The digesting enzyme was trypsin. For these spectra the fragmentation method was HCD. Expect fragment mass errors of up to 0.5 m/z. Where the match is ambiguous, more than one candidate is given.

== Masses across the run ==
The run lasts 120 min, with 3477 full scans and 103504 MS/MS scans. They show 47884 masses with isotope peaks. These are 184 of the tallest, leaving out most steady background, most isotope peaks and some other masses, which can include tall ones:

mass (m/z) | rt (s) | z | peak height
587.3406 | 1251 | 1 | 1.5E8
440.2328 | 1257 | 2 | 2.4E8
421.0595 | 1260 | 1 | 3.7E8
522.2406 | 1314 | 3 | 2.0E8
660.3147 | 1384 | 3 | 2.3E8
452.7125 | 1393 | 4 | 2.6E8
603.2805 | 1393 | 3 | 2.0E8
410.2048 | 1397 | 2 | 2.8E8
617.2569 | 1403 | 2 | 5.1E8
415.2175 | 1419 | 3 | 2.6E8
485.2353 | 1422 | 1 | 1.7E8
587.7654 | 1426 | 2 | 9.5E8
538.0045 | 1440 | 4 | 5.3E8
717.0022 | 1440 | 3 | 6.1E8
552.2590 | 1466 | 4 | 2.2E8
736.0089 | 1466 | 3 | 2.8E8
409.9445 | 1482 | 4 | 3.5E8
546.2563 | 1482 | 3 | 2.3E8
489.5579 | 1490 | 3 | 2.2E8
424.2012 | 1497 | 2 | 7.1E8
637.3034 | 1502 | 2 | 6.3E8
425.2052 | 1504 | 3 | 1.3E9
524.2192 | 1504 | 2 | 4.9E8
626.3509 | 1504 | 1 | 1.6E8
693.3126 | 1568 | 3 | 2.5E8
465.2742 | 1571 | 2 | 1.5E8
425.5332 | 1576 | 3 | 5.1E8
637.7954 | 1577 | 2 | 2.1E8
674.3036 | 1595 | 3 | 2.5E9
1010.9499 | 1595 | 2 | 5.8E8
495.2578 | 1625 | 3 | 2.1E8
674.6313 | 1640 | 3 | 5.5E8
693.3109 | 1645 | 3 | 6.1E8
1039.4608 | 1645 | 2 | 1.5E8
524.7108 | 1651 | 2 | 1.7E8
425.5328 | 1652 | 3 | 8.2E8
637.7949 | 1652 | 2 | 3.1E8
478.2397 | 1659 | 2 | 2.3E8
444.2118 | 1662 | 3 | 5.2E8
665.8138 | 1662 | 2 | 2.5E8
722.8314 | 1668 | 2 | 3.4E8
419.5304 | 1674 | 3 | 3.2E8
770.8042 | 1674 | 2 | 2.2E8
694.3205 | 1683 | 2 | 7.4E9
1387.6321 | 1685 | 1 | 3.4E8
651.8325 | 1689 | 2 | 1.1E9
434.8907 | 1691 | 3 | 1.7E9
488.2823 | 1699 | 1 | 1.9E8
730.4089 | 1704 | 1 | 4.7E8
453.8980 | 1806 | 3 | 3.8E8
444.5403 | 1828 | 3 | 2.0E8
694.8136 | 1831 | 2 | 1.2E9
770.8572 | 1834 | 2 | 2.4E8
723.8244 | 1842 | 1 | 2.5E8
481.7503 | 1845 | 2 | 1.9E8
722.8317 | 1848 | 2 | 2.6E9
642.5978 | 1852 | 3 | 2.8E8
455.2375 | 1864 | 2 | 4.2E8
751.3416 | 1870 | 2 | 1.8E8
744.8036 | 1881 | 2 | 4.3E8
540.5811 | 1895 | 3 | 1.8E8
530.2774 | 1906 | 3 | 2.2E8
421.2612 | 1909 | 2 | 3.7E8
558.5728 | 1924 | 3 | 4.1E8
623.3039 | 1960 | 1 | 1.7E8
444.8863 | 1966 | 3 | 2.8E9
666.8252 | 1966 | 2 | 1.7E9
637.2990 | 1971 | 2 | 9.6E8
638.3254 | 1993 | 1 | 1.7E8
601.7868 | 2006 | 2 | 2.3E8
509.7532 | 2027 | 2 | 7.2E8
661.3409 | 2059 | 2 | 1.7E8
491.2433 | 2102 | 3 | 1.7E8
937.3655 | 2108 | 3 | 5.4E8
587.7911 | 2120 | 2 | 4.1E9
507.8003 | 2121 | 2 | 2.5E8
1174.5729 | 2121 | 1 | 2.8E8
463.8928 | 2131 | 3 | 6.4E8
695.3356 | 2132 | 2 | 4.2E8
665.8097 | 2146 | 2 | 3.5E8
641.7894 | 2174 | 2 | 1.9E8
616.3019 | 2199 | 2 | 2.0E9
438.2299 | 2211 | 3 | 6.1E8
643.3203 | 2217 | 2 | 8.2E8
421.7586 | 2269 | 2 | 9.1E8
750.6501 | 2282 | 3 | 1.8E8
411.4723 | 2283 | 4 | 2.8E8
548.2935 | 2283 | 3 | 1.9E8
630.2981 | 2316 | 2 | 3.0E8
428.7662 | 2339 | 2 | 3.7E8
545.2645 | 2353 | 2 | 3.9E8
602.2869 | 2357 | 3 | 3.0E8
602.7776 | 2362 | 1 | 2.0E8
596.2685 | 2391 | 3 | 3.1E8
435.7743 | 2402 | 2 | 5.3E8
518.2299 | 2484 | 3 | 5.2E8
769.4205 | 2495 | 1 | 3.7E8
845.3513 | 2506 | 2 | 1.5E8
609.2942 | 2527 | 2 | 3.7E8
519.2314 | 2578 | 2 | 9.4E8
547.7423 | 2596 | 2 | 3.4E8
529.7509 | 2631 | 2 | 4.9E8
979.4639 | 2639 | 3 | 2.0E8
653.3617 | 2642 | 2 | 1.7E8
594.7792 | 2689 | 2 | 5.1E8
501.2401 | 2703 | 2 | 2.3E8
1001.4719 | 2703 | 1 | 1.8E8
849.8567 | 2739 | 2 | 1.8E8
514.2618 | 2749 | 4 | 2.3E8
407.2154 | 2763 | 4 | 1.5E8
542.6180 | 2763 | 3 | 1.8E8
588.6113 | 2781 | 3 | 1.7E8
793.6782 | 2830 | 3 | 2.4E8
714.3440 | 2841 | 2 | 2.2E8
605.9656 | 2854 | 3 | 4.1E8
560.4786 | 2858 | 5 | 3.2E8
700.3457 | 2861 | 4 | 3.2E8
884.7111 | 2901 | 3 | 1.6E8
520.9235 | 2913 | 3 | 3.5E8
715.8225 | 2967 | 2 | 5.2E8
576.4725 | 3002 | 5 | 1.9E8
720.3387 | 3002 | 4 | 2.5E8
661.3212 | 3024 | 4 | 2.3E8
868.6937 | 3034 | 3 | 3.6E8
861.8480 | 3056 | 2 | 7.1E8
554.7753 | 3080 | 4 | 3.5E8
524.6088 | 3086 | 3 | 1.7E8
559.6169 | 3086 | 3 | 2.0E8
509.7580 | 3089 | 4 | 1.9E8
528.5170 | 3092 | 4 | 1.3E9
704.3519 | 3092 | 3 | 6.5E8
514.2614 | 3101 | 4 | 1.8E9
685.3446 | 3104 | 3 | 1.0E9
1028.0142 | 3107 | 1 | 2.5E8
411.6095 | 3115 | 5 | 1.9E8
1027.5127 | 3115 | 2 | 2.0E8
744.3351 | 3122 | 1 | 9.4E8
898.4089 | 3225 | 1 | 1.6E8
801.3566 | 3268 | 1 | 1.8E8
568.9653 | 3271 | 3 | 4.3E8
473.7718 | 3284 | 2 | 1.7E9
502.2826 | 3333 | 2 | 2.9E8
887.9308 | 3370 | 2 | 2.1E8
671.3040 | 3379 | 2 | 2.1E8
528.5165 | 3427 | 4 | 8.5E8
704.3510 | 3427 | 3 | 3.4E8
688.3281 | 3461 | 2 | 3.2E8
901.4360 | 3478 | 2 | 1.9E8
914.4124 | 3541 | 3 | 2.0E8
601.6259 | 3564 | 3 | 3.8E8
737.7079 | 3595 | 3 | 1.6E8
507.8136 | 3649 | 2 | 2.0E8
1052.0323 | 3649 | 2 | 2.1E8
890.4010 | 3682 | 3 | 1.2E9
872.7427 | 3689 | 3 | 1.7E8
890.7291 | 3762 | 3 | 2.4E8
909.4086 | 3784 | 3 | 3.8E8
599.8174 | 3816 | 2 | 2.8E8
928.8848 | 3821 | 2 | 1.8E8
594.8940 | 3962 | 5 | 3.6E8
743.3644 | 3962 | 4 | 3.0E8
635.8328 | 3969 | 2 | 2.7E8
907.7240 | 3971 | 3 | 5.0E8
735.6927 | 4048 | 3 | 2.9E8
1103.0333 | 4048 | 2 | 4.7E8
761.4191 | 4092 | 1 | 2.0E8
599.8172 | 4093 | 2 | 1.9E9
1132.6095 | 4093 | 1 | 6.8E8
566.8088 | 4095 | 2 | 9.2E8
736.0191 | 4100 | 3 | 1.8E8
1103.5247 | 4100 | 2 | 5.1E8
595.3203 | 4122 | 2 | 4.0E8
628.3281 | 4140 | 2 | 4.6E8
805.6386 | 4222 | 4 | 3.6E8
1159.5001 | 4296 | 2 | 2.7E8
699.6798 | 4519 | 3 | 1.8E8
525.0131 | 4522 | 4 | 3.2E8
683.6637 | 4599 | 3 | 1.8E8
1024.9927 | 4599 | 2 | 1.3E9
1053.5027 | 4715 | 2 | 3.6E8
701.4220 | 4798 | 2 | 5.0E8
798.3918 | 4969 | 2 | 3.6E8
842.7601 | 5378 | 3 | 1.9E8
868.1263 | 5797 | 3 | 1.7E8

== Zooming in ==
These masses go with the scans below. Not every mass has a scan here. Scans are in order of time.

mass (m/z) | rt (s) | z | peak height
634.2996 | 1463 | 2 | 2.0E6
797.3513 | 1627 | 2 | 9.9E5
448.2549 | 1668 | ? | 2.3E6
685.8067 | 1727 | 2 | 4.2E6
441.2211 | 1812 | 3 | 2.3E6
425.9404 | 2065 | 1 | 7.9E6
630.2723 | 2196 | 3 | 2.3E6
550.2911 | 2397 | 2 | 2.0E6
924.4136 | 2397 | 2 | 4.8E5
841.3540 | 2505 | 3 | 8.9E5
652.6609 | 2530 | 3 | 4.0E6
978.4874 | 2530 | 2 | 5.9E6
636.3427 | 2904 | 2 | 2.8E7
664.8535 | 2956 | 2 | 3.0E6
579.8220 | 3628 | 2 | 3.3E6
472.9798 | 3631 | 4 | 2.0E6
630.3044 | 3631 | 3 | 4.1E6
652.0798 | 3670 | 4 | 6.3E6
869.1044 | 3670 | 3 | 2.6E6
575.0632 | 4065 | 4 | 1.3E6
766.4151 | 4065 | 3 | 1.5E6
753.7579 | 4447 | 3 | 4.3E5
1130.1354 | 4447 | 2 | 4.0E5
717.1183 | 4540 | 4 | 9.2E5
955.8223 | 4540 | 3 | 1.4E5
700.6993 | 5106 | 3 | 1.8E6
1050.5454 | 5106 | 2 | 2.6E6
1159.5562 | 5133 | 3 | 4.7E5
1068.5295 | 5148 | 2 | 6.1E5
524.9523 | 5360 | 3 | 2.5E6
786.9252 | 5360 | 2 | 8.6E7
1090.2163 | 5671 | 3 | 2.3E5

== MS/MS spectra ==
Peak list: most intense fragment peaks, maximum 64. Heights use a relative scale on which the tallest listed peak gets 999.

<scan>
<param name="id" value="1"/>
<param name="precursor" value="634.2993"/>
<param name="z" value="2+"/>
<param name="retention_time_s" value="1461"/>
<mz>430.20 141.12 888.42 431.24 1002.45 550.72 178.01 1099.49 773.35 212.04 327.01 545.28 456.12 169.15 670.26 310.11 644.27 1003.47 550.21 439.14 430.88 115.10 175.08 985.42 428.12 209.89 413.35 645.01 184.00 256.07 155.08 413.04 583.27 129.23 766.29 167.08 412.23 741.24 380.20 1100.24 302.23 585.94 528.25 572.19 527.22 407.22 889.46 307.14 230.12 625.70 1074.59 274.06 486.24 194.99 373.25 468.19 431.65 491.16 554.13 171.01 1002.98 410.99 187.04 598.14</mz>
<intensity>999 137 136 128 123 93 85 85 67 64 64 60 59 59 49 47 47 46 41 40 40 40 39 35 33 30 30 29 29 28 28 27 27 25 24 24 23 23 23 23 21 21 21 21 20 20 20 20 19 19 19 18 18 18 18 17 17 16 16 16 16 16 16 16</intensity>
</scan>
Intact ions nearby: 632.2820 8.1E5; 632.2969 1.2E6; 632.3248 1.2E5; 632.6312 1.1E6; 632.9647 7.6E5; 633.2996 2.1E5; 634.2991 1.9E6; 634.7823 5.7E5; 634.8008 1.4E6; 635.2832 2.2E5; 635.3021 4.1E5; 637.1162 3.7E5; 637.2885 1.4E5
Peaks accounted for:
y1 175.08
y4 430.20
y5 545.28
y6 644.27
y7 773.35
y8 888.42
y9 1002.45
y10 1099.49
y10^2+ 550.72
y11^2+ 585.94
b2 169.15
b4 380.20
y4-H2O 412.23
y5-H2O 527.22
y5-NH3 528.25
y9-NH3 985.42
a2 141.12
y8 iso1 889.46
Peptide call: PAPNDEVDPGTR
P(correct): 0.99
Alternatives: none found

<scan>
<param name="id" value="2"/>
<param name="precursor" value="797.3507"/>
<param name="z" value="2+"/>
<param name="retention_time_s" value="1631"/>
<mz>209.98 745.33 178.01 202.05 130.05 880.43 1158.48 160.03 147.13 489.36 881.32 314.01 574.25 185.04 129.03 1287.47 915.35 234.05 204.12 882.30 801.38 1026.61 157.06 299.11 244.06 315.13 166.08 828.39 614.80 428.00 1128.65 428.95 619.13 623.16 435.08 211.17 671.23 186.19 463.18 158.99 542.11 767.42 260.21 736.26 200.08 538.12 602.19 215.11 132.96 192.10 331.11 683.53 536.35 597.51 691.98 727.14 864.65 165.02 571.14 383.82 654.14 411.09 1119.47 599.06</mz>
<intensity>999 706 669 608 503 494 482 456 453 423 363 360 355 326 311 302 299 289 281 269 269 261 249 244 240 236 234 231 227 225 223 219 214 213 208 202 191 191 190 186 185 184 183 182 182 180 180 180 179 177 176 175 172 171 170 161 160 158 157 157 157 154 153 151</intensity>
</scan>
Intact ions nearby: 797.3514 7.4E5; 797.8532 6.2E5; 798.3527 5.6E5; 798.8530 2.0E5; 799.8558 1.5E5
Peaks accounted for: nothing assigned
Peptide call: unassigned

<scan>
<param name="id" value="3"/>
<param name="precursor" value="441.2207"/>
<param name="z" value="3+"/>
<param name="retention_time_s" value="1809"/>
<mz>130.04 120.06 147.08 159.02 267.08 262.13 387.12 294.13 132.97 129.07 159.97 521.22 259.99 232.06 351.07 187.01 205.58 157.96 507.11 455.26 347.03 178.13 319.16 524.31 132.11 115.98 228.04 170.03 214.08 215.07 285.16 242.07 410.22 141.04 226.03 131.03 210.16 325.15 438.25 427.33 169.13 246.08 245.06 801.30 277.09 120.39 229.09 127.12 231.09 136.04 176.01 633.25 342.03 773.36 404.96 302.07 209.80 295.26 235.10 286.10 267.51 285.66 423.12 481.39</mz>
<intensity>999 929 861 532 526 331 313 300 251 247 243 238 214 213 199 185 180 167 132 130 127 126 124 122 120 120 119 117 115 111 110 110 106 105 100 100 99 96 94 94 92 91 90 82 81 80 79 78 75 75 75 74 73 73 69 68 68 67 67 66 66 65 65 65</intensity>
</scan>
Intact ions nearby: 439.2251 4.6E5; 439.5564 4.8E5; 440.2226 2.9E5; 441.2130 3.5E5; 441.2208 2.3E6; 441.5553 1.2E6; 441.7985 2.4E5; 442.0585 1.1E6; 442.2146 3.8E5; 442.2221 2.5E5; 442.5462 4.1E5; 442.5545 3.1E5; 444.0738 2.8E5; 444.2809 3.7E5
Peaks accounted for:
y1 147.08
y2 262.13
y4 521.22
b2 285.16
b3 342.03
b4 455.26
b4^2+ 228.04
b6 801.30
b7^2+ 481.39
y1-H2O 129.07
y1-NH3 130.04
y2-NH3 245.06
b2-H2O 267.08
b3-NH3 325.15
b4-NH3 438.25
a4 427.33
W immonium 159.02
Peptide call: KRGIC[+57.0215]WC[+57.0215]VDK
P(correct): 0.80
Alternatives: KRGLC[+57.0215]WC[+57.0215]VDK 0.15

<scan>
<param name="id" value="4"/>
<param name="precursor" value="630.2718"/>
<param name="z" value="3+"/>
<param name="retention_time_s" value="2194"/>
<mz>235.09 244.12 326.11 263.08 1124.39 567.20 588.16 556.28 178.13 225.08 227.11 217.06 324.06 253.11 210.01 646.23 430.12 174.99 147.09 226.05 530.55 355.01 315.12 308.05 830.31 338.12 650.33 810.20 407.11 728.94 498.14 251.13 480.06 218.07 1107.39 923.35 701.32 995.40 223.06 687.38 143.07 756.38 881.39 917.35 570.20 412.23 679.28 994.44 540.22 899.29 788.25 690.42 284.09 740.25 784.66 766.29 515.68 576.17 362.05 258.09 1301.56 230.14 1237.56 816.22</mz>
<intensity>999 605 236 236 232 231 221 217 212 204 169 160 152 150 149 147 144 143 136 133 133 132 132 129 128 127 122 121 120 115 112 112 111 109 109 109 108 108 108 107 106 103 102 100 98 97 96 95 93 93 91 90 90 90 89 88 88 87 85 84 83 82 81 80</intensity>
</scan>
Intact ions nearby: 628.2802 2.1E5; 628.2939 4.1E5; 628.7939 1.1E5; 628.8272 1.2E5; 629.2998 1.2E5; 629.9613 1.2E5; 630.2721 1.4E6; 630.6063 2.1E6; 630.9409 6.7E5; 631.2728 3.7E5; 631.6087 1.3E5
Peaks accounted for:
y1 147.09
y2 244.12
y3 315.12
y4 430.12
y5 567.20
y5^2+ 284.09
y11 1301.56
b2 263.08
b6 701.32
b7 830.31
b8 917.35
b13^2+ 788.25
y2-NH3 227.11
b5-H2O 570.20
b8-H2O 899.29
a2 235.09
b5 or b10^2+ 588.16
Peptide call: DFTSHIESEEM[+15.9949]HDAPK
P(correct): 0.99
Alternatives: none found

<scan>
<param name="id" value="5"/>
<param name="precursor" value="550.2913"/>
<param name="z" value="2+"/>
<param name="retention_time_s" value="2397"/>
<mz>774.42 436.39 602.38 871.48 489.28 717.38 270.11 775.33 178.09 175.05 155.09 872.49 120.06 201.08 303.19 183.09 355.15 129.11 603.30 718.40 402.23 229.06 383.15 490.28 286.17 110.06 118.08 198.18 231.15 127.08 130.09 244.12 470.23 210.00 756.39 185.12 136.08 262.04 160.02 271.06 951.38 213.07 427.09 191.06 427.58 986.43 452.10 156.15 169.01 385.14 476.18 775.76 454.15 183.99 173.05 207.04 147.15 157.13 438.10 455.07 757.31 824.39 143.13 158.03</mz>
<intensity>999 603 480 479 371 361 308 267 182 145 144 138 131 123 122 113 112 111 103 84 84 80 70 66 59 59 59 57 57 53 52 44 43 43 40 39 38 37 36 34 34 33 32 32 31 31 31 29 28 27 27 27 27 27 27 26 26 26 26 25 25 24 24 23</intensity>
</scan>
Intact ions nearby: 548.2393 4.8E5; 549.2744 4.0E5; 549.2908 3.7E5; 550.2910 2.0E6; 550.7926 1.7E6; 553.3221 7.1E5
Peaks accounted for:
y1 175.05
y2 303.19
y3 402.23
y4 489.28
y5 602.38
y6 717.38
y7 774.42
y8 871.48
y8^2+ 436.39
y9 986.43
b2 229.06
b4 383.15
y2-NH3 286.17
y3-NH3 385.14
y7-H2O 756.39
a2 201.08
a4 355.15
a5 470.23
y4 iso1 490.28
y5 iso1 603.30
y6 iso1 718.40
y7 iso1 775.33
y8 iso1 872.49
Peptide call: LDPGDLSVQR
P(correct): 0.99
Alternatives: none found

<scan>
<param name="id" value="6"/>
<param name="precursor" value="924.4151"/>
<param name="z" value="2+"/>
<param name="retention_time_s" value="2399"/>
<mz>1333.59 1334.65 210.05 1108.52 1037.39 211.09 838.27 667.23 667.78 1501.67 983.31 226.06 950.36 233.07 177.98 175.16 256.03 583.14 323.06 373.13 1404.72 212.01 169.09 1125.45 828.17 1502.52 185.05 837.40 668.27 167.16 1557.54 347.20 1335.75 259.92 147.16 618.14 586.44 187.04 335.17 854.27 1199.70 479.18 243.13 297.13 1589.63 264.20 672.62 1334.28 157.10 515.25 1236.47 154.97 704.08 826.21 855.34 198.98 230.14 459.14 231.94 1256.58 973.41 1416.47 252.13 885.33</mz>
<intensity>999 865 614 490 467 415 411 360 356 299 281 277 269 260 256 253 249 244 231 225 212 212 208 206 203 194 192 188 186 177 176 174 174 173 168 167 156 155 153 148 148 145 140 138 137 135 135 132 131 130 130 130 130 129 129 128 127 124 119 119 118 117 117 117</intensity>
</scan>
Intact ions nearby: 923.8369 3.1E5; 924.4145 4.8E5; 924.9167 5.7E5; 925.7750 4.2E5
Peaks accounted for:
y1 175.16
y2 335.17
y6 837.40
y7 950.36
y8 1037.39
y9 1108.52
y10 1236.47
y11 1333.59
y11^2+ 667.23
y12 1404.72
y13 1501.67
b3 347.20
b5 515.25
y1-H2O 157.10
y13 iso1 1502.52
Peptide call: VC[+57.0215]SPAPQASIC[+57.0215]VNEC[+57.0215]R
P(correct): 0.99
Alternatives: none found

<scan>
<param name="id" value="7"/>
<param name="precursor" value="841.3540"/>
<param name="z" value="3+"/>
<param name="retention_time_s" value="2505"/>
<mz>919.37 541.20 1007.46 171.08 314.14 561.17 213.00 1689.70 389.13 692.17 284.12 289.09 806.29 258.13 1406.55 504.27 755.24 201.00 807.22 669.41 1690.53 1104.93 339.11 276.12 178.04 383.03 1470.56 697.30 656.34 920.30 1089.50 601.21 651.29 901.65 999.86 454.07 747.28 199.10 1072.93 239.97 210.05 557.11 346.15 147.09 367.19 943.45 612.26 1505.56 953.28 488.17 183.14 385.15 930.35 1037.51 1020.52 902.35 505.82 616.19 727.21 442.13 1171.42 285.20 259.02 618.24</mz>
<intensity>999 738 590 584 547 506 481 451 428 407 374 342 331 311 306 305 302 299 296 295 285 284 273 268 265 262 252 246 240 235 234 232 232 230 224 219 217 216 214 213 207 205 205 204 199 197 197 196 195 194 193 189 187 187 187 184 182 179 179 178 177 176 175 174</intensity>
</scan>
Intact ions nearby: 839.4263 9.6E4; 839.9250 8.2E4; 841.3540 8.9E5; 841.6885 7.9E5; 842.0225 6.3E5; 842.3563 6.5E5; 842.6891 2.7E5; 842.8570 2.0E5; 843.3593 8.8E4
Peaks accounted for:
y1 147.09
y2 276.12
y3 389.13
y4 504.27
y5 618.24
y6 747.28
y8 1007.46
y10^2+ 612.26
y11^2+ 692.17
y12 1470.56
y19^2+ 1104.93
b2 199.10
b3 314.14
b4 385.15
b7 656.34
y2-H2O 258.13
y5-NH3 601.21
y14-NH3 1689.70
b4-H2O 367.19
b11-H2O^2+ 561.17
a2 171.08
b9 or b17^2+ 953.28
y14-NH3 iso1 1690.53
Peptide call: TPDAVDGC[+57.0215]HVSC[+57.0215]SELM[+15.9949]ENDIEK
P(correct): 0.99
Alternatives: none found

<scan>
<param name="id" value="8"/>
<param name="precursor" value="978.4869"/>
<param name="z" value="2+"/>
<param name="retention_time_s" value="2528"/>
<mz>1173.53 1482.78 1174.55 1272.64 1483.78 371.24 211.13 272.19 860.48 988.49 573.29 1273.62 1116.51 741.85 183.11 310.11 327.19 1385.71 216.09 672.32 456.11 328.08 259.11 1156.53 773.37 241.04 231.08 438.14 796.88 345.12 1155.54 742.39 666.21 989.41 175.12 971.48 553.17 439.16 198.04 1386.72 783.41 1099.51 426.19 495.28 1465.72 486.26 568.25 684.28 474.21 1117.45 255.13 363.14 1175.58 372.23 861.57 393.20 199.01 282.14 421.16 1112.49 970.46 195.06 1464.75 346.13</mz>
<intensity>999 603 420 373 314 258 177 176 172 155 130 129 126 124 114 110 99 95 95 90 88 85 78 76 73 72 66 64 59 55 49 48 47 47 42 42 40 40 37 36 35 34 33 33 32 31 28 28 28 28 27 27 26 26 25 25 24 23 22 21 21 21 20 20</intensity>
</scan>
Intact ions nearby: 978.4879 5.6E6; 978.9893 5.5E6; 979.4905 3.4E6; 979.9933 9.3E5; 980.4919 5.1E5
Peaks accounted for:
y1 175.12
y2 272.19
y3 371.24
y4 486.26
y5 573.29
y6 672.32
y7 773.37
y8 860.48
y9 988.49
y10 1116.51
y11 1173.53
y12 1272.64
y13 1385.71
y14 1482.78
y14^2+ 741.85
b2 259.11
b3 346.13
b4 474.21
b6 684.28
b7 783.41
y2-NH3 255.13
y9-H2O 970.46
y9-NH3 971.48
y10-NH3 1099.51
y11-NH3 1156.53
y14-H2O 1464.75
y14-NH3 1465.72
y15-H2O^2+ 796.88
b2-H2O 241.04
b4-H2O 456.11
b5-H2O 553.17
b6-H2O 666.21
a2 231.08
y3 iso1 372.23
y8 iso1 861.57
y9 iso1 989.41
y10 iso1 1117.45
y11 iso1 1174.55
y12 iso1 1273.62
y13 iso1 1386.72
y14 iso1 1483.78
Peptide call: EESQPLVGQQSTVSDVPR
P(correct): 0.99
Alternatives: none found

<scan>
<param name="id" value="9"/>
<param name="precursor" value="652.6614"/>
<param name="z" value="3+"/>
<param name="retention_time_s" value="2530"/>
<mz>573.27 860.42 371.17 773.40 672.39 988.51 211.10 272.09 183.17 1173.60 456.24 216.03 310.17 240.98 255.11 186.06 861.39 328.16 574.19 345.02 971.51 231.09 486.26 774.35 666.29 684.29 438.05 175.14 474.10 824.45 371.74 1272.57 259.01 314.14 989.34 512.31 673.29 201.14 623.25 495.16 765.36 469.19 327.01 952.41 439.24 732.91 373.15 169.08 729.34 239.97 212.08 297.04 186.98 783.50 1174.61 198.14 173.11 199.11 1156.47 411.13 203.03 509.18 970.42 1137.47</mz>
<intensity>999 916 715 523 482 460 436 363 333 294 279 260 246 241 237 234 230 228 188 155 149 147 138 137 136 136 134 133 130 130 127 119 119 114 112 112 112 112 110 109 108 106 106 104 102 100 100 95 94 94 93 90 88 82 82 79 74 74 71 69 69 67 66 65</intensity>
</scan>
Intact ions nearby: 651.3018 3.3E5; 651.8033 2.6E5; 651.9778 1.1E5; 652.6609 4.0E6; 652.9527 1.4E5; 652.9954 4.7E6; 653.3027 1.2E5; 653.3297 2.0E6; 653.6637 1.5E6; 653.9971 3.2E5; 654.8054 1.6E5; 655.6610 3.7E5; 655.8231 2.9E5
The same neutral mass as scan 8, in a different charge state and at about the same time. Recurring here: scan 8's y4, y5, y6, y7, y8, y9, y11 and y12.
Peaks accounted for:
y1 175.14
y2 272.09
y3 371.17
y4 486.26
y5 573.27
y6 672.39
y7 773.40
y8 860.42
y9 988.51
y11 1173.60
y12 1272.57
b2 259.01
b4 474.10
b6 684.29
b7 783.50
y2-NH3 255.11
y4-NH3 469.19
y9-H2O 970.42
y9-NH3 971.51
y11-NH3 1156.47
y14-H2O^2+ 732.91
b2-H2O 240.98
b4-H2O 456.24
b6-H2O 666.29
b7-H2O 765.36
a2 231.09
y5 iso1 574.19
y6 iso1 673.29
y7 iso1 774.35
y8 iso1 861.39
y9 iso1 989.34
y11 iso1 1174.61
Peptide call: EESQPLVGQQSTVSDVPR
P(correct): 0.99
Alternatives: none found

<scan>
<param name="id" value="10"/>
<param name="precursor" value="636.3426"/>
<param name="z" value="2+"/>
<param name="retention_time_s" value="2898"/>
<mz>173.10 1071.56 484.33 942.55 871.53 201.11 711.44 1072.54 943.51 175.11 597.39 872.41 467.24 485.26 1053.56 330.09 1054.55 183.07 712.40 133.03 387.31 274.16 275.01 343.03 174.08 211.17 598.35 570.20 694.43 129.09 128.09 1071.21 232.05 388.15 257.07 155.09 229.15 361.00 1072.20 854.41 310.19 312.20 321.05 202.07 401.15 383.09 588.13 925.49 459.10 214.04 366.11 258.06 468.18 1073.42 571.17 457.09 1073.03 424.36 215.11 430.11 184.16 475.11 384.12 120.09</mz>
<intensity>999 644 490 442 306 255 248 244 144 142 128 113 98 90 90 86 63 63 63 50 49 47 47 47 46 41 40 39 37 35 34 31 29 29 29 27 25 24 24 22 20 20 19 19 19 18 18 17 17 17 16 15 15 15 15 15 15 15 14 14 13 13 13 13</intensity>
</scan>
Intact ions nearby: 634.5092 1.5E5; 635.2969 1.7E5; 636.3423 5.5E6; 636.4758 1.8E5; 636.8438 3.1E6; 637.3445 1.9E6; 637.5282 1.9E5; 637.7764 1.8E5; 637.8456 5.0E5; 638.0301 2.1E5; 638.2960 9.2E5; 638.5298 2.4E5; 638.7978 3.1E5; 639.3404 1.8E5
Peaks accounted for:
y1 175.11
y2 274.16
y3 387.31
y4 484.33
y5 597.39
y6 711.44
y7 871.53
y8 942.55
y9 1071.56
b2 201.11
b3 330.09
y2-NH3 257.07
y4-NH3 467.24
y6-NH3 694.43
y7-NH3 854.41
y9-H2O 1053.56
b2-H2O 183.07
a2 173.10
y4-NH3 iso1 468.18
y4 iso1 485.26
y5 iso1 598.35
y6 iso1 712.40
y7 iso1 872.41
y8 iso1 943.51
Peptide call: TVEAC[+57.0215]NLPIVR
P(correct): 0.99
Alternatives: none found

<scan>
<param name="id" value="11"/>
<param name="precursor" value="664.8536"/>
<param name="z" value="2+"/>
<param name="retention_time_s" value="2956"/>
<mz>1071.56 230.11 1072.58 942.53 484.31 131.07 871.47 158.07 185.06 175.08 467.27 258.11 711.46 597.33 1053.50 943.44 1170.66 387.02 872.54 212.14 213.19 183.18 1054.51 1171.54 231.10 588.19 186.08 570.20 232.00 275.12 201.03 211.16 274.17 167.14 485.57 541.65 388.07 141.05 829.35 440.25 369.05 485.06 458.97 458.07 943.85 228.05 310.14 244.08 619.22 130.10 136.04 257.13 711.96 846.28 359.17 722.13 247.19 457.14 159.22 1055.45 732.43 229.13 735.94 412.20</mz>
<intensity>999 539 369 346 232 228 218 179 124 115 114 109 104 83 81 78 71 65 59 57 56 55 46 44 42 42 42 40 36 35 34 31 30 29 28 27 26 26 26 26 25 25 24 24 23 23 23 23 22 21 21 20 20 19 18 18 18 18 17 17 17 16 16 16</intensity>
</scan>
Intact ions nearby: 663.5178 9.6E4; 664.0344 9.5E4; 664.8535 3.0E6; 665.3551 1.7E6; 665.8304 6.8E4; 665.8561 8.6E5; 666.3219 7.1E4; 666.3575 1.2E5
Against scan 10, the neutral mass is about 57.02 Da heavier. Recurring here: scan 10's y1, y2, y4, y5, y6, y7, y8 and y9. Shifted by that mass: that scan's b2 to 258.11.
Peaks accounted for:
y1 175.08
y2 274.17
y4 484.31
y5 597.33
y6 711.46
y7 871.47
y8 942.53
y9 1071.56
y10 1170.66
b2 258.11
b4 458.07
y1-NH3 158.07
y2-NH3 257.13
y4-NH3 467.27
y9-H2O 1053.50
b4-H2O 440.25
a1 131.07
a2 230.11
a3 359.17
y7 iso1 872.54
y8 iso1 943.44
y9 iso1 1072.58
y10 iso1 1171.54
Peptide call: [+57.0215]-TVEAC[+57.0215]NLPIVR
P(correct): 0.75
Alternatives: none found

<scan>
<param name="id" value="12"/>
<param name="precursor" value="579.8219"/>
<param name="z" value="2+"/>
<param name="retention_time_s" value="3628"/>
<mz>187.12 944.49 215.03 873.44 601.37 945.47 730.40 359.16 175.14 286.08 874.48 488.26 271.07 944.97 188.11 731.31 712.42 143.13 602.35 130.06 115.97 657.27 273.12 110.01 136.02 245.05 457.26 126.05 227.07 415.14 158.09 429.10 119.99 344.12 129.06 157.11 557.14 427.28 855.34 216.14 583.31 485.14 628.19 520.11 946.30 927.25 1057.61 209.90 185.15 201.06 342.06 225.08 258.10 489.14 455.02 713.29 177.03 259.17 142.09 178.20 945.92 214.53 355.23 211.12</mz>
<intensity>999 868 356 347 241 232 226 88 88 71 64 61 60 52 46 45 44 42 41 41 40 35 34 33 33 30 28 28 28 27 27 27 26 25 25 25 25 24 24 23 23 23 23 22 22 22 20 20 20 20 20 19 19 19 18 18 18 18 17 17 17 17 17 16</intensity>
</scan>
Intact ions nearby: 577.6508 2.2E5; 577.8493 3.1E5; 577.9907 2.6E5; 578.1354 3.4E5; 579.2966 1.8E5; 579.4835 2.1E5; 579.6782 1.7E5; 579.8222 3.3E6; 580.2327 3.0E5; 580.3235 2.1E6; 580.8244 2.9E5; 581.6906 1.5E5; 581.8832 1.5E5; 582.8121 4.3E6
Peaks accounted for:
y2 175.14
y9 944.49
b2 215.03
b5 557.14
b6 628.19
b8 855.34
y2-H2O 157.11
y4-NH3 415.14
a2 187.12
Peptide call: LTVNEAVKEGV
P(correct): 0.99
Alternatives: none found

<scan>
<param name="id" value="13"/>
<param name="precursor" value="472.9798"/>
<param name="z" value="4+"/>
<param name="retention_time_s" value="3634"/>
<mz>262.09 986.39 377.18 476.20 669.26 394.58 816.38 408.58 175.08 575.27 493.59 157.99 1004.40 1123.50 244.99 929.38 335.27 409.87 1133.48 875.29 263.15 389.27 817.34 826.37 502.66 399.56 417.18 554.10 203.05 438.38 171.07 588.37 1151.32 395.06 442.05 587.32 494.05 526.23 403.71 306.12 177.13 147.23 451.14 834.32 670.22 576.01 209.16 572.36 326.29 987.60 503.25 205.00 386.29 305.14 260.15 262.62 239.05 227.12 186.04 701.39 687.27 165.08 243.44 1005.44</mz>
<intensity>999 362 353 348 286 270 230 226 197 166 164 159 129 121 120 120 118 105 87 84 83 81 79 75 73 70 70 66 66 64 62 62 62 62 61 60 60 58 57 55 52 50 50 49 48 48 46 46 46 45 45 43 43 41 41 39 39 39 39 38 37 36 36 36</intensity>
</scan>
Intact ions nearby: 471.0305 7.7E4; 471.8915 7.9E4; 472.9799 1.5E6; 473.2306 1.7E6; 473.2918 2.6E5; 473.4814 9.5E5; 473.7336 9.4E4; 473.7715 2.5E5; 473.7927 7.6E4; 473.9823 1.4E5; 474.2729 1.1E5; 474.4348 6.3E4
Peaks accounted for:
y1 175.08
y2 262.09
y3 377.18
y4 476.20
y5 575.27
b2 227.12
b6 687.27
b7 834.32
b9 1004.40
b9^2+ 502.66
y1-NH3 157.99
y2-NH3 244.99
b4-H2O 417.18
b6-H2O 669.26
b7-H2O 816.38
b8-H2O 929.38
b9-H2O 986.39
b10-H2O 1133.48
a10 1123.50
b6-H2O iso1 670.22
b7-H2O iso1 817.34
b9 iso1 1005.44
Peptide call: EPAHHDFLGFYVVDSR
P(correct): 0.99
Alternatives: none found

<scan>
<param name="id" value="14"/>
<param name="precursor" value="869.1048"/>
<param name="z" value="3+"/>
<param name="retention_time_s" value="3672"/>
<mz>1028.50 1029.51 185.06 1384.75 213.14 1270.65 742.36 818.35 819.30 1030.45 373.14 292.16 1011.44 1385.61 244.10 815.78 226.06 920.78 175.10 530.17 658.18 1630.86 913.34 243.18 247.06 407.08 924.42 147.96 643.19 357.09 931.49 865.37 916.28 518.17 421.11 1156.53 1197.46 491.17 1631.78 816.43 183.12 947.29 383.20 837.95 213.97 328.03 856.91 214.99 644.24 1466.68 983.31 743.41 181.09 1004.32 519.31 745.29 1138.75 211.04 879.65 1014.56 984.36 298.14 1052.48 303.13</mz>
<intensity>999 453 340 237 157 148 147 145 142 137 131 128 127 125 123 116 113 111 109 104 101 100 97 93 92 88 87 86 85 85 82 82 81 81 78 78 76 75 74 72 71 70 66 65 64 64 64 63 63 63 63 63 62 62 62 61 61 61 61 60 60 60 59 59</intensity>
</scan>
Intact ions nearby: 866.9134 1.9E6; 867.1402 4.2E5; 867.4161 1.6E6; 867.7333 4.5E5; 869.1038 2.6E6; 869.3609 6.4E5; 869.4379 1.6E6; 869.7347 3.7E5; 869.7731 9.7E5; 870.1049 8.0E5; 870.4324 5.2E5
Peaks accounted for:
y1 175.10
y3 383.20
y4 530.17
y5 658.18
y6 818.35
y7 931.49
y8 1028.50
y9 1156.53
y10 1270.65
y11 1384.75
y12^2+ 742.36
y13 1630.86
y13^2+ 815.78
y14^2+ 865.37
b2 213.14
b14^2+ 837.95
y7-H2O 913.34
y12-NH3 1466.68
a2 185.06
y8-NH3 or y16^2+ 1011.44
y8 iso1 1029.51
y11 iso1 1385.61
y13 iso1 1631.78
Peptide call: VLENEYQVFVNNKPIC[+57.0215]QFAHR
P(correct): 0.99
Alternatives: none found

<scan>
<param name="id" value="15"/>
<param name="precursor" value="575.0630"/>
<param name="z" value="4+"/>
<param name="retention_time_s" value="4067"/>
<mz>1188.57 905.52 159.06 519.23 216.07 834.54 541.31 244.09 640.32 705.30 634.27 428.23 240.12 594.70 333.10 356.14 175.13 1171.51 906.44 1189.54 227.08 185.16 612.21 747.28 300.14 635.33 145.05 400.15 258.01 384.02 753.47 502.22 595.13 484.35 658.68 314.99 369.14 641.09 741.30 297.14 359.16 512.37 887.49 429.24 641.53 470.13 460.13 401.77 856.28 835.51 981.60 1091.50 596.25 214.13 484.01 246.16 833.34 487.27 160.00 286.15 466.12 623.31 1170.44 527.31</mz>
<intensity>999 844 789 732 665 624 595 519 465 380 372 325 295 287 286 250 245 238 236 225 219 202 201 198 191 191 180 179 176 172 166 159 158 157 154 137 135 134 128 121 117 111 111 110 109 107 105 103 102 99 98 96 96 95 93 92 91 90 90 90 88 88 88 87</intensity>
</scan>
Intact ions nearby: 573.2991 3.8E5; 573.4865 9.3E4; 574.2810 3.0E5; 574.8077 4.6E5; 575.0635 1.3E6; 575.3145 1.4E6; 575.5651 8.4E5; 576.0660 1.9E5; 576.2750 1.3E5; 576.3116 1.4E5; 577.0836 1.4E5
Peaks accounted for:
y1 175.13
y2 246.16
y3 333.10
y4 519.23
y5 705.30
y6 833.34
y8 1091.50
y9 1188.57
y9^2+ 594.70
b4 428.23
b5 541.31
b6 640.32
b7 753.47
b9 981.60
y4-NH3 502.22
y9-NH3 1171.51
b3-H2O 297.14
b6-NH3 623.31
b8-H2O 834.54
W immonium 159.06
b4 iso1 429.24
y9 iso1 1189.54
Peptide call: KGEILVIVEKPEEQWWSAR
P(correct): 0.99
Alternatives: none found

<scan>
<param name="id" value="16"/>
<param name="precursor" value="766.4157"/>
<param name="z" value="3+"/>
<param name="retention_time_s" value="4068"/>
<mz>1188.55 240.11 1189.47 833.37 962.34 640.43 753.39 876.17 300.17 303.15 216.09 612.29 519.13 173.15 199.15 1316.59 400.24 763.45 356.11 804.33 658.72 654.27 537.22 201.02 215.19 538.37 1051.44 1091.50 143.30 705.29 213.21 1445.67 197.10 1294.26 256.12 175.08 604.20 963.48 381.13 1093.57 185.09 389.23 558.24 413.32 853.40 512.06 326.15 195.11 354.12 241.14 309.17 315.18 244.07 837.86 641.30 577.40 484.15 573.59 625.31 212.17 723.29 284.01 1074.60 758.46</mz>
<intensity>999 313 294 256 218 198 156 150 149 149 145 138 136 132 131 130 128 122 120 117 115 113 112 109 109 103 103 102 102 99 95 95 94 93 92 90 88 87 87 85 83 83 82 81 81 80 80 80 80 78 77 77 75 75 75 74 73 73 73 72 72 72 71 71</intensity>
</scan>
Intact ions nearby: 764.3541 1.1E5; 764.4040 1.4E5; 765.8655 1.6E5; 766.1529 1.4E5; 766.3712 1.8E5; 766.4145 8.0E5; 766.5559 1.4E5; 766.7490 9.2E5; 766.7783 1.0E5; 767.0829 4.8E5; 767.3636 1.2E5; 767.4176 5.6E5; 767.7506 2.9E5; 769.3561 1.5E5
Same neutral mass as scan 15, in a different charge state and at about the same time. Recurring here: that scan's b6, b7, y1, y4, y5, y6, y8 and y9.
Peaks accounted for:
y1 175.08
y4 519.13
y5 705.29
y6 833.37
y7 962.34
y8 1091.50
y9 1188.55
y10 1316.59
y10^2+ 658.72
y11 1445.67
y11^2+ 723.29
b6 640.43
b7 753.39
b11^2+ 604.20
y8-NH3 1074.60
a4 400.24
a6 612.29
b6 iso1 641.30
y7 iso1 963.48
y9 iso1 1189.47
Peptide call: KGEILVIVEKPEEQWWSAR
P(correct): 0.99
Alternatives: none found

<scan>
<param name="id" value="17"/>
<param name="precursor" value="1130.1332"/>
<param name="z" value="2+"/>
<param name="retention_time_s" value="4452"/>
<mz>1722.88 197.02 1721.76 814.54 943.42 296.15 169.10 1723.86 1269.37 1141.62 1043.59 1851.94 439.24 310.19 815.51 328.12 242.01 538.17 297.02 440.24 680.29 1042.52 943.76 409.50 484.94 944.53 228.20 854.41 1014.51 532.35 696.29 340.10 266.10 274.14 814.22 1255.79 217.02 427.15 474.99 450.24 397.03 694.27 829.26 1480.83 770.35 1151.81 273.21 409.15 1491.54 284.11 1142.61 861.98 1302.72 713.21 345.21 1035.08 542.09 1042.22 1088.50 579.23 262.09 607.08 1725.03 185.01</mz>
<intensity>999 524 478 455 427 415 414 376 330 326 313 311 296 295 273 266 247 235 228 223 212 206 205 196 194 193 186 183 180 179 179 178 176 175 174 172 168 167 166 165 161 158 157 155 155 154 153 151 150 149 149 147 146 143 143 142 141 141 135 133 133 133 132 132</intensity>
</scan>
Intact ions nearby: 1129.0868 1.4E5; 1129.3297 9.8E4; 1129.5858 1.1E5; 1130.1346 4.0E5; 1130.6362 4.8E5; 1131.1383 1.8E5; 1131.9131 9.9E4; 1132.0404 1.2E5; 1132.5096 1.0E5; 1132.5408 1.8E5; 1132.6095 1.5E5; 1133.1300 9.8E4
Peaks accounted for:
y8 814.54
y9 943.42
y10 1042.52
y11 1141.62
y14 1480.83
y17 1721.76
b2 197.02
b3 296.15
b4 409.15
b5 538.17
a2 169.10
a7 694.27
y8 iso1 815.51
y11 iso1 1142.61
Peptide call: VPVIEPSGPELVVEPGTAVTLR
P(correct): 0.90
Alternatives: none found

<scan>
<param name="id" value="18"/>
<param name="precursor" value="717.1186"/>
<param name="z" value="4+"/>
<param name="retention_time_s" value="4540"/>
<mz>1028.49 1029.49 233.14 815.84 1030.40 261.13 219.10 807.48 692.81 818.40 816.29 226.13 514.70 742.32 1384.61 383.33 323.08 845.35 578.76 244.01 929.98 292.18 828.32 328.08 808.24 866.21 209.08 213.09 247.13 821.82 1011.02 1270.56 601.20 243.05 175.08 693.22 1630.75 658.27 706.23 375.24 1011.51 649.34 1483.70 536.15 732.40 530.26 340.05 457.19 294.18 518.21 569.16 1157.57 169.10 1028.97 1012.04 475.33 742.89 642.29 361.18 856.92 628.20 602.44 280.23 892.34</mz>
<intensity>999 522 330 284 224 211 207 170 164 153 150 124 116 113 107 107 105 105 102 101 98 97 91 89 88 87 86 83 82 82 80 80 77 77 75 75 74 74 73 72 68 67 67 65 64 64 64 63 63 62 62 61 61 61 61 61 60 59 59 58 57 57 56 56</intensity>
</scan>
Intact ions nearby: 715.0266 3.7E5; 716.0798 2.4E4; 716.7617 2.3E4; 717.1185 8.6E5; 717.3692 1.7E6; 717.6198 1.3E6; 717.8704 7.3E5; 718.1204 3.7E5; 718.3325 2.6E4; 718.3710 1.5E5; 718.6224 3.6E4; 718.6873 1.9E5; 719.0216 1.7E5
Against scan 14, this peptide measures about 260.15 Da heavier. Recurring here: scan 14's y5, y6, y8, y10, y11, y12^2+, y13 and y13^2+.
Peaks accounted for:
y1 175.08
y3 383.33
y4 530.26
y5 658.27
y6 818.40
y8 1028.49
y8^2+ 514.70
y9^2+ 578.76
y10 1270.56
y11 1384.61
y11^2+ 692.81
y12 1483.70
y12^2+ 742.32
y13 1630.75
y13^2+ 815.84
y15^2+ 929.98
y16^2+ 1011.02
b2 261.13
b7 845.35
y2-H2O 294.18
b2-H2O 243.05
b7-NH3 828.32
b12-H2O^2+ 732.40
a2 233.14
Peptide call: FLVLENEYQVFVNNKPIC[+57.0215]QFAHR
P(correct): 0.99
Alternatives: none found

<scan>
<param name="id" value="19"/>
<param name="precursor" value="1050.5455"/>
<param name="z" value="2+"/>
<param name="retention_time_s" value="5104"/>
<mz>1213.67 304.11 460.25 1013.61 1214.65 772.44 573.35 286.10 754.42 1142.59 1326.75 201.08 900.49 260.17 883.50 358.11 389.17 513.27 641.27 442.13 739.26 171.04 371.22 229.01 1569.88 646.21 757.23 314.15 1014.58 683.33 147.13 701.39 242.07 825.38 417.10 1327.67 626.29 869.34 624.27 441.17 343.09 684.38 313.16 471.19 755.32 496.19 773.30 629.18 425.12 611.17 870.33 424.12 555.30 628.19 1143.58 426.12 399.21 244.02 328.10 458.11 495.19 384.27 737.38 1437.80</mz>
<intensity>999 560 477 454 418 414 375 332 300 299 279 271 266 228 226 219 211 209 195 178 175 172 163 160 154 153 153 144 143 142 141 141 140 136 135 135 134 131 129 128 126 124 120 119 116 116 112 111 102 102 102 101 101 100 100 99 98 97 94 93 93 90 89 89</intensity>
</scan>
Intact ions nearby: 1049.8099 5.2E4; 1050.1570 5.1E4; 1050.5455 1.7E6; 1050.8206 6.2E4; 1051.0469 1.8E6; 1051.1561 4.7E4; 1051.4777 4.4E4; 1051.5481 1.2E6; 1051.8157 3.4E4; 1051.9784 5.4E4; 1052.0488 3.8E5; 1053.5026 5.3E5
Peaks accounted for:
y1 147.13
y2 260.17
y4 460.25
y5 573.35
y6 701.39
y7 772.44
y8 900.49
y9 1013.61
y10 1142.59
y11 1213.67
y12 1326.75
y14 1569.88
b3 304.11
b4 417.10
b6 646.21
y3-H2O 371.22
y5-H2O 555.30
y6-H2O 683.33
y7-H2O 754.42
y8-NH3 883.50
y13-NH3 1437.80
b2-H2O 171.04
b3-H2O 286.10
b4-H2O 399.21
b5-H2O 513.27
b6-H2O 628.19
b6-NH3 629.18
b7-NH3 757.23
b8-H2O 869.34
y3 or a4 389.17
y7-H2O iso1 755.32
y7 iso1 773.30
y9 iso1 1014.58
y10 iso1 1143.58
y11 iso1 1214.65
y12 iso1 1327.67
Peptide call: STDLNDQIAELQAQIAELK
P(correct): 0.99
Alternatives: none found

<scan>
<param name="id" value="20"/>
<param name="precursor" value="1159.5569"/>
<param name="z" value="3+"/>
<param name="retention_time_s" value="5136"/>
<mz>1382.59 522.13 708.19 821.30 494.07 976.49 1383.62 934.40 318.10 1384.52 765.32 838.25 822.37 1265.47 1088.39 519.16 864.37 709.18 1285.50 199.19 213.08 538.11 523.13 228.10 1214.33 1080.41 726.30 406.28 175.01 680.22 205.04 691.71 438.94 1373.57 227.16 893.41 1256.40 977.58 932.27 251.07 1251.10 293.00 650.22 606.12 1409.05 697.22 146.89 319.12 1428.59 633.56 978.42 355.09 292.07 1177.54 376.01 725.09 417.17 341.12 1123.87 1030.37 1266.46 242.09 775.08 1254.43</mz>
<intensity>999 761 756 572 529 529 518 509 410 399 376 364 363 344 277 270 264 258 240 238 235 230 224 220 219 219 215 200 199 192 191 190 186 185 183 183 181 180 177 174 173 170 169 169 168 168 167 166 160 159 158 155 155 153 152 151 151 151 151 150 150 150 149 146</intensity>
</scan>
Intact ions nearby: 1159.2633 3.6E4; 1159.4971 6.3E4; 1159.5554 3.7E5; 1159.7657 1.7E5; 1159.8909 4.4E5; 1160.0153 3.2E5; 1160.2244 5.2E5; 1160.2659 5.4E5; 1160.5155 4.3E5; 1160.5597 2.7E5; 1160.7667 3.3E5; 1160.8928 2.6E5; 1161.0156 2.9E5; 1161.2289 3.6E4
Peaks accounted for:
y3 319.12
y4 406.28
y5 519.16
y8 893.41
y11 1214.33
y12 1285.50
y13 1382.59
y13^2+ 691.71
b2 205.04
b3 318.10
b4 417.17
y13 iso1 1383.62
Peptide call: GFIVFNNDDSTLSATLQTGLPAGTYC[+57.0215]DVISGDK
P(correct): 0.90
Alternatives: none found

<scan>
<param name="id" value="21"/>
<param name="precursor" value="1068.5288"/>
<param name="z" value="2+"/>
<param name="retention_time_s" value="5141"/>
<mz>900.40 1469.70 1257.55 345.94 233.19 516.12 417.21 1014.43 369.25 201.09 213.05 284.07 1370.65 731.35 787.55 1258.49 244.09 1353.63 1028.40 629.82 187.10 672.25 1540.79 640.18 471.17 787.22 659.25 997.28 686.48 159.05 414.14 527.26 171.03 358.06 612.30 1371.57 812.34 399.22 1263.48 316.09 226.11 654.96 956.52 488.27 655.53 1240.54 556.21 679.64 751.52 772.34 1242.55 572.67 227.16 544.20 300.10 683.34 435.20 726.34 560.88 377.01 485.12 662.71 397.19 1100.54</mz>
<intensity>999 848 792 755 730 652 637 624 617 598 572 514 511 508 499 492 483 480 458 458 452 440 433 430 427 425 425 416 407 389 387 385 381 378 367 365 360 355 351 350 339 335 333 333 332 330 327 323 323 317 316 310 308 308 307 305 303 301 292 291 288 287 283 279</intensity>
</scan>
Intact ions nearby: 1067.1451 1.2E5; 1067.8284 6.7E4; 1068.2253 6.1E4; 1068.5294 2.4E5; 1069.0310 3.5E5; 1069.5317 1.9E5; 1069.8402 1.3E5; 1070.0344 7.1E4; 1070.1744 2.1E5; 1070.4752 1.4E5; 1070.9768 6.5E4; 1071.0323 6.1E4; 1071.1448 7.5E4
Peaks accounted for:
y2 233.19
b2 244.09
b5 527.26
b6 640.18
b7 787.22
b8 900.40
b9 1028.40
b11 1257.55
b12 1370.65
b13 1469.70
b14 1540.79
b2-H2O 226.11
a6 612.30
b11 iso1 1258.49
b12 iso1 1371.57
Peptide call: KDPEGLFLQDNIVAEFSVD
P(correct): 0.99
Alternatives: none found

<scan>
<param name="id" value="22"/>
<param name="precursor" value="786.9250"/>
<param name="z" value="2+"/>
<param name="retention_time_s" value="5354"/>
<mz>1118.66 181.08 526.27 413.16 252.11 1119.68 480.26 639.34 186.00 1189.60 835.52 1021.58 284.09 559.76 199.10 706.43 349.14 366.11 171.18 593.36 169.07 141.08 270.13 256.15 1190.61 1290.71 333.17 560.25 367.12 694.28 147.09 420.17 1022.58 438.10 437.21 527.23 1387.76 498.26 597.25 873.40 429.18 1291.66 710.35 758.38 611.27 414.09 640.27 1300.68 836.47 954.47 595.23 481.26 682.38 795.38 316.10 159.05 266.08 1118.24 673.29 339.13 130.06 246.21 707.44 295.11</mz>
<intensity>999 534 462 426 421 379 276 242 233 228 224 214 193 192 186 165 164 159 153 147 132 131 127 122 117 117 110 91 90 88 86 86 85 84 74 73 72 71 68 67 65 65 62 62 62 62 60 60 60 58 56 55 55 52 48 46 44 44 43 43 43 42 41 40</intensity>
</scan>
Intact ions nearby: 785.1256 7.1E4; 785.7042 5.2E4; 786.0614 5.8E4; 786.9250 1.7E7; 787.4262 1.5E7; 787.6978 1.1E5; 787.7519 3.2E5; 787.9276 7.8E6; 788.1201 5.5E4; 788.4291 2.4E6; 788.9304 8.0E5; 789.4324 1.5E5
Peaks accounted for:
y1 147.09
y2 246.21
y3 333.17
y4 480.26
y5 593.36
y6 706.43
y7 835.52
y8 1021.58
y9 1118.66
y9^2+ 559.76
y10 1189.60
y10^2+ 595.23
y11 1290.71
y12 1387.76
y12^2+ 694.28
b2 186.00
y1-NH3 130.06
y3-NH3 316.10
b2-NH3 169.07
b3-NH3 266.08
b4-H2O 366.11
b5-H2O 437.21
b5-NH3 438.10
a7 710.35
W immonium 159.05
y4 iso1 481.26
y6 iso1 707.44
y7 iso1 836.47
y8 iso1 1022.58
y9 iso1 1119.68
y10 iso1 1190.61
y11 iso1 1291.66
Peptide call: ANPTAPWELIFSVK
P(correct): 0.99
Alternatives: none found

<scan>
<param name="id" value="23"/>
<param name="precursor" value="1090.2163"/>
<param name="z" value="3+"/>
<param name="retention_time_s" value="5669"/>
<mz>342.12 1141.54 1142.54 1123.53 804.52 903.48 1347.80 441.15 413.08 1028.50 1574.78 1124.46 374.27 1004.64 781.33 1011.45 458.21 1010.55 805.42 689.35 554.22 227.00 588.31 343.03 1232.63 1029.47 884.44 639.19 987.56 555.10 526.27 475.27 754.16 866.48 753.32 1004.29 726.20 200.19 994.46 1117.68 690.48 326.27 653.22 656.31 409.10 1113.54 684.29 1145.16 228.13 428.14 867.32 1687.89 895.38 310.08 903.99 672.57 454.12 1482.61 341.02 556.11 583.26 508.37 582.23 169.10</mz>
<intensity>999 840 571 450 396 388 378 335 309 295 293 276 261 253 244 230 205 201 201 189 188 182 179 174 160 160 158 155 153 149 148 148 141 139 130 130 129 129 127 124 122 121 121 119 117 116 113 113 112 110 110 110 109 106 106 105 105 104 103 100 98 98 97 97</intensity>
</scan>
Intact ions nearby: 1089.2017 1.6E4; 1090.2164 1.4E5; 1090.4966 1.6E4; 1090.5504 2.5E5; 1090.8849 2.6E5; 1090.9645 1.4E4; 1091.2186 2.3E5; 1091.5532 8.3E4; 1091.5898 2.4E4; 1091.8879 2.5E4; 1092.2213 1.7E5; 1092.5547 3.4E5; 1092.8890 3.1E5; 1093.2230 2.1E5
Peaks accounted for:
y3 374.27
y4 475.27
y5 588.31
y6 689.35
y7 804.52
y8 903.48
y9 1004.64
y10 1117.68
y11 1232.63
y12 1347.80
y14 1574.78
y15 1687.89
b4 454.12
b5 583.26
b9 1028.50
b10 1141.54
b12^2+ 684.29
b13 1482.61
y4-NH3 458.21
y9-NH3 987.56
b9-NH3 1011.45
b10-H2O 1123.53
a10 1113.54
y7 iso1 805.42
b9 iso1 1029.47
b10-H2O iso1 1124.46
b10 iso1 1142.54
Peptide call: KEPVENDESIPEDVLNLDDLTVDTLTNLK
P(correct): 0.99
Alternatives: none found

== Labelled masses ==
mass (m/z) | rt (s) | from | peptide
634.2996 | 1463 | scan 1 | PAPNDEVDPGTR
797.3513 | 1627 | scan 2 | unknown
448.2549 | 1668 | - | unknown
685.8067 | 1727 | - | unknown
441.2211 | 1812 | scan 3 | KRGIC[+57.0215]WC[+57.0215]VDK (I or L uncertain)
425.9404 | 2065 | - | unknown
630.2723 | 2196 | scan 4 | DFTSHIESEEM[+15.9949]HDAPK
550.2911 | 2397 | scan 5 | LDPGDLSVQR
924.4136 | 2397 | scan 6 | VC[+57.0215]SPAPQASIC[+57.0215]VNEC[+57.0215]R
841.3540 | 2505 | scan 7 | TPDAVDGC[+57.0215]HVSC[+57.0215]SELM[+15.9949]ENDIEK
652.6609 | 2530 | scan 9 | EESQPLVGQQSTVSDVPR
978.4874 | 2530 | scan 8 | EESQPLVGQQSTVSDVPR
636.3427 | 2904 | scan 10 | TVEAC[+57.0215]NLPIVR
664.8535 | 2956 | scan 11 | [+57.0215]-TVEAC[+57.0215]NLPIVR (uncertain)
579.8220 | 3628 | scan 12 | LTVNEAVKEGV
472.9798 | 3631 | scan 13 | EPAHHDFLGFYVVDSR
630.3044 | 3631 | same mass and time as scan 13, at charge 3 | EPAHHDFLGFYVVDSR
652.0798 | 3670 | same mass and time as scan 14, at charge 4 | VLENEYQVFVNNKPIC[+57.0215]QFAHR
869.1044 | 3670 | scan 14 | VLENEYQVFVNNKPIC[+57.0215]QFAHR
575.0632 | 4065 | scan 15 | KGEILVIVEKPEEQWWSAR
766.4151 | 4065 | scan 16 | KGEILVIVEKPEEQWWSAR
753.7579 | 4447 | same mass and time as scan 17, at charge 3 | VPVIEPSGPELVVEPGTAVTLR
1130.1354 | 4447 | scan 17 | VPVIEPSGPELVVEPGTAVTLR
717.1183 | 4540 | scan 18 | FLVLENEYQVFVNNKPIC[+57.0215]QFAHR
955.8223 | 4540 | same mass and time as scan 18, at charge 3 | FLVLENEYQVFVNNKPIC[+57.0215]QFAHR
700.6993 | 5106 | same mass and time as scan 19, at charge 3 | STDLNDQIAELQAQIAELK
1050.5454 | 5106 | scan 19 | STDLNDQIAELQAQIAELK
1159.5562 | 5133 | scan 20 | GFIVFNNDDSTLSATLQTGLPAGTYC[+57.0215]DVISGDK
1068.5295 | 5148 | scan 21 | KDPEGLFLQDNIVAEFSVD
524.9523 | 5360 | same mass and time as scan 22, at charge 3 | ANPTAPWELIFSVK
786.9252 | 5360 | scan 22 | ANPTAPWELIFSVK
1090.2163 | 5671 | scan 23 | KEPVENDESIPEDVLNLDDLTVDTLTNLK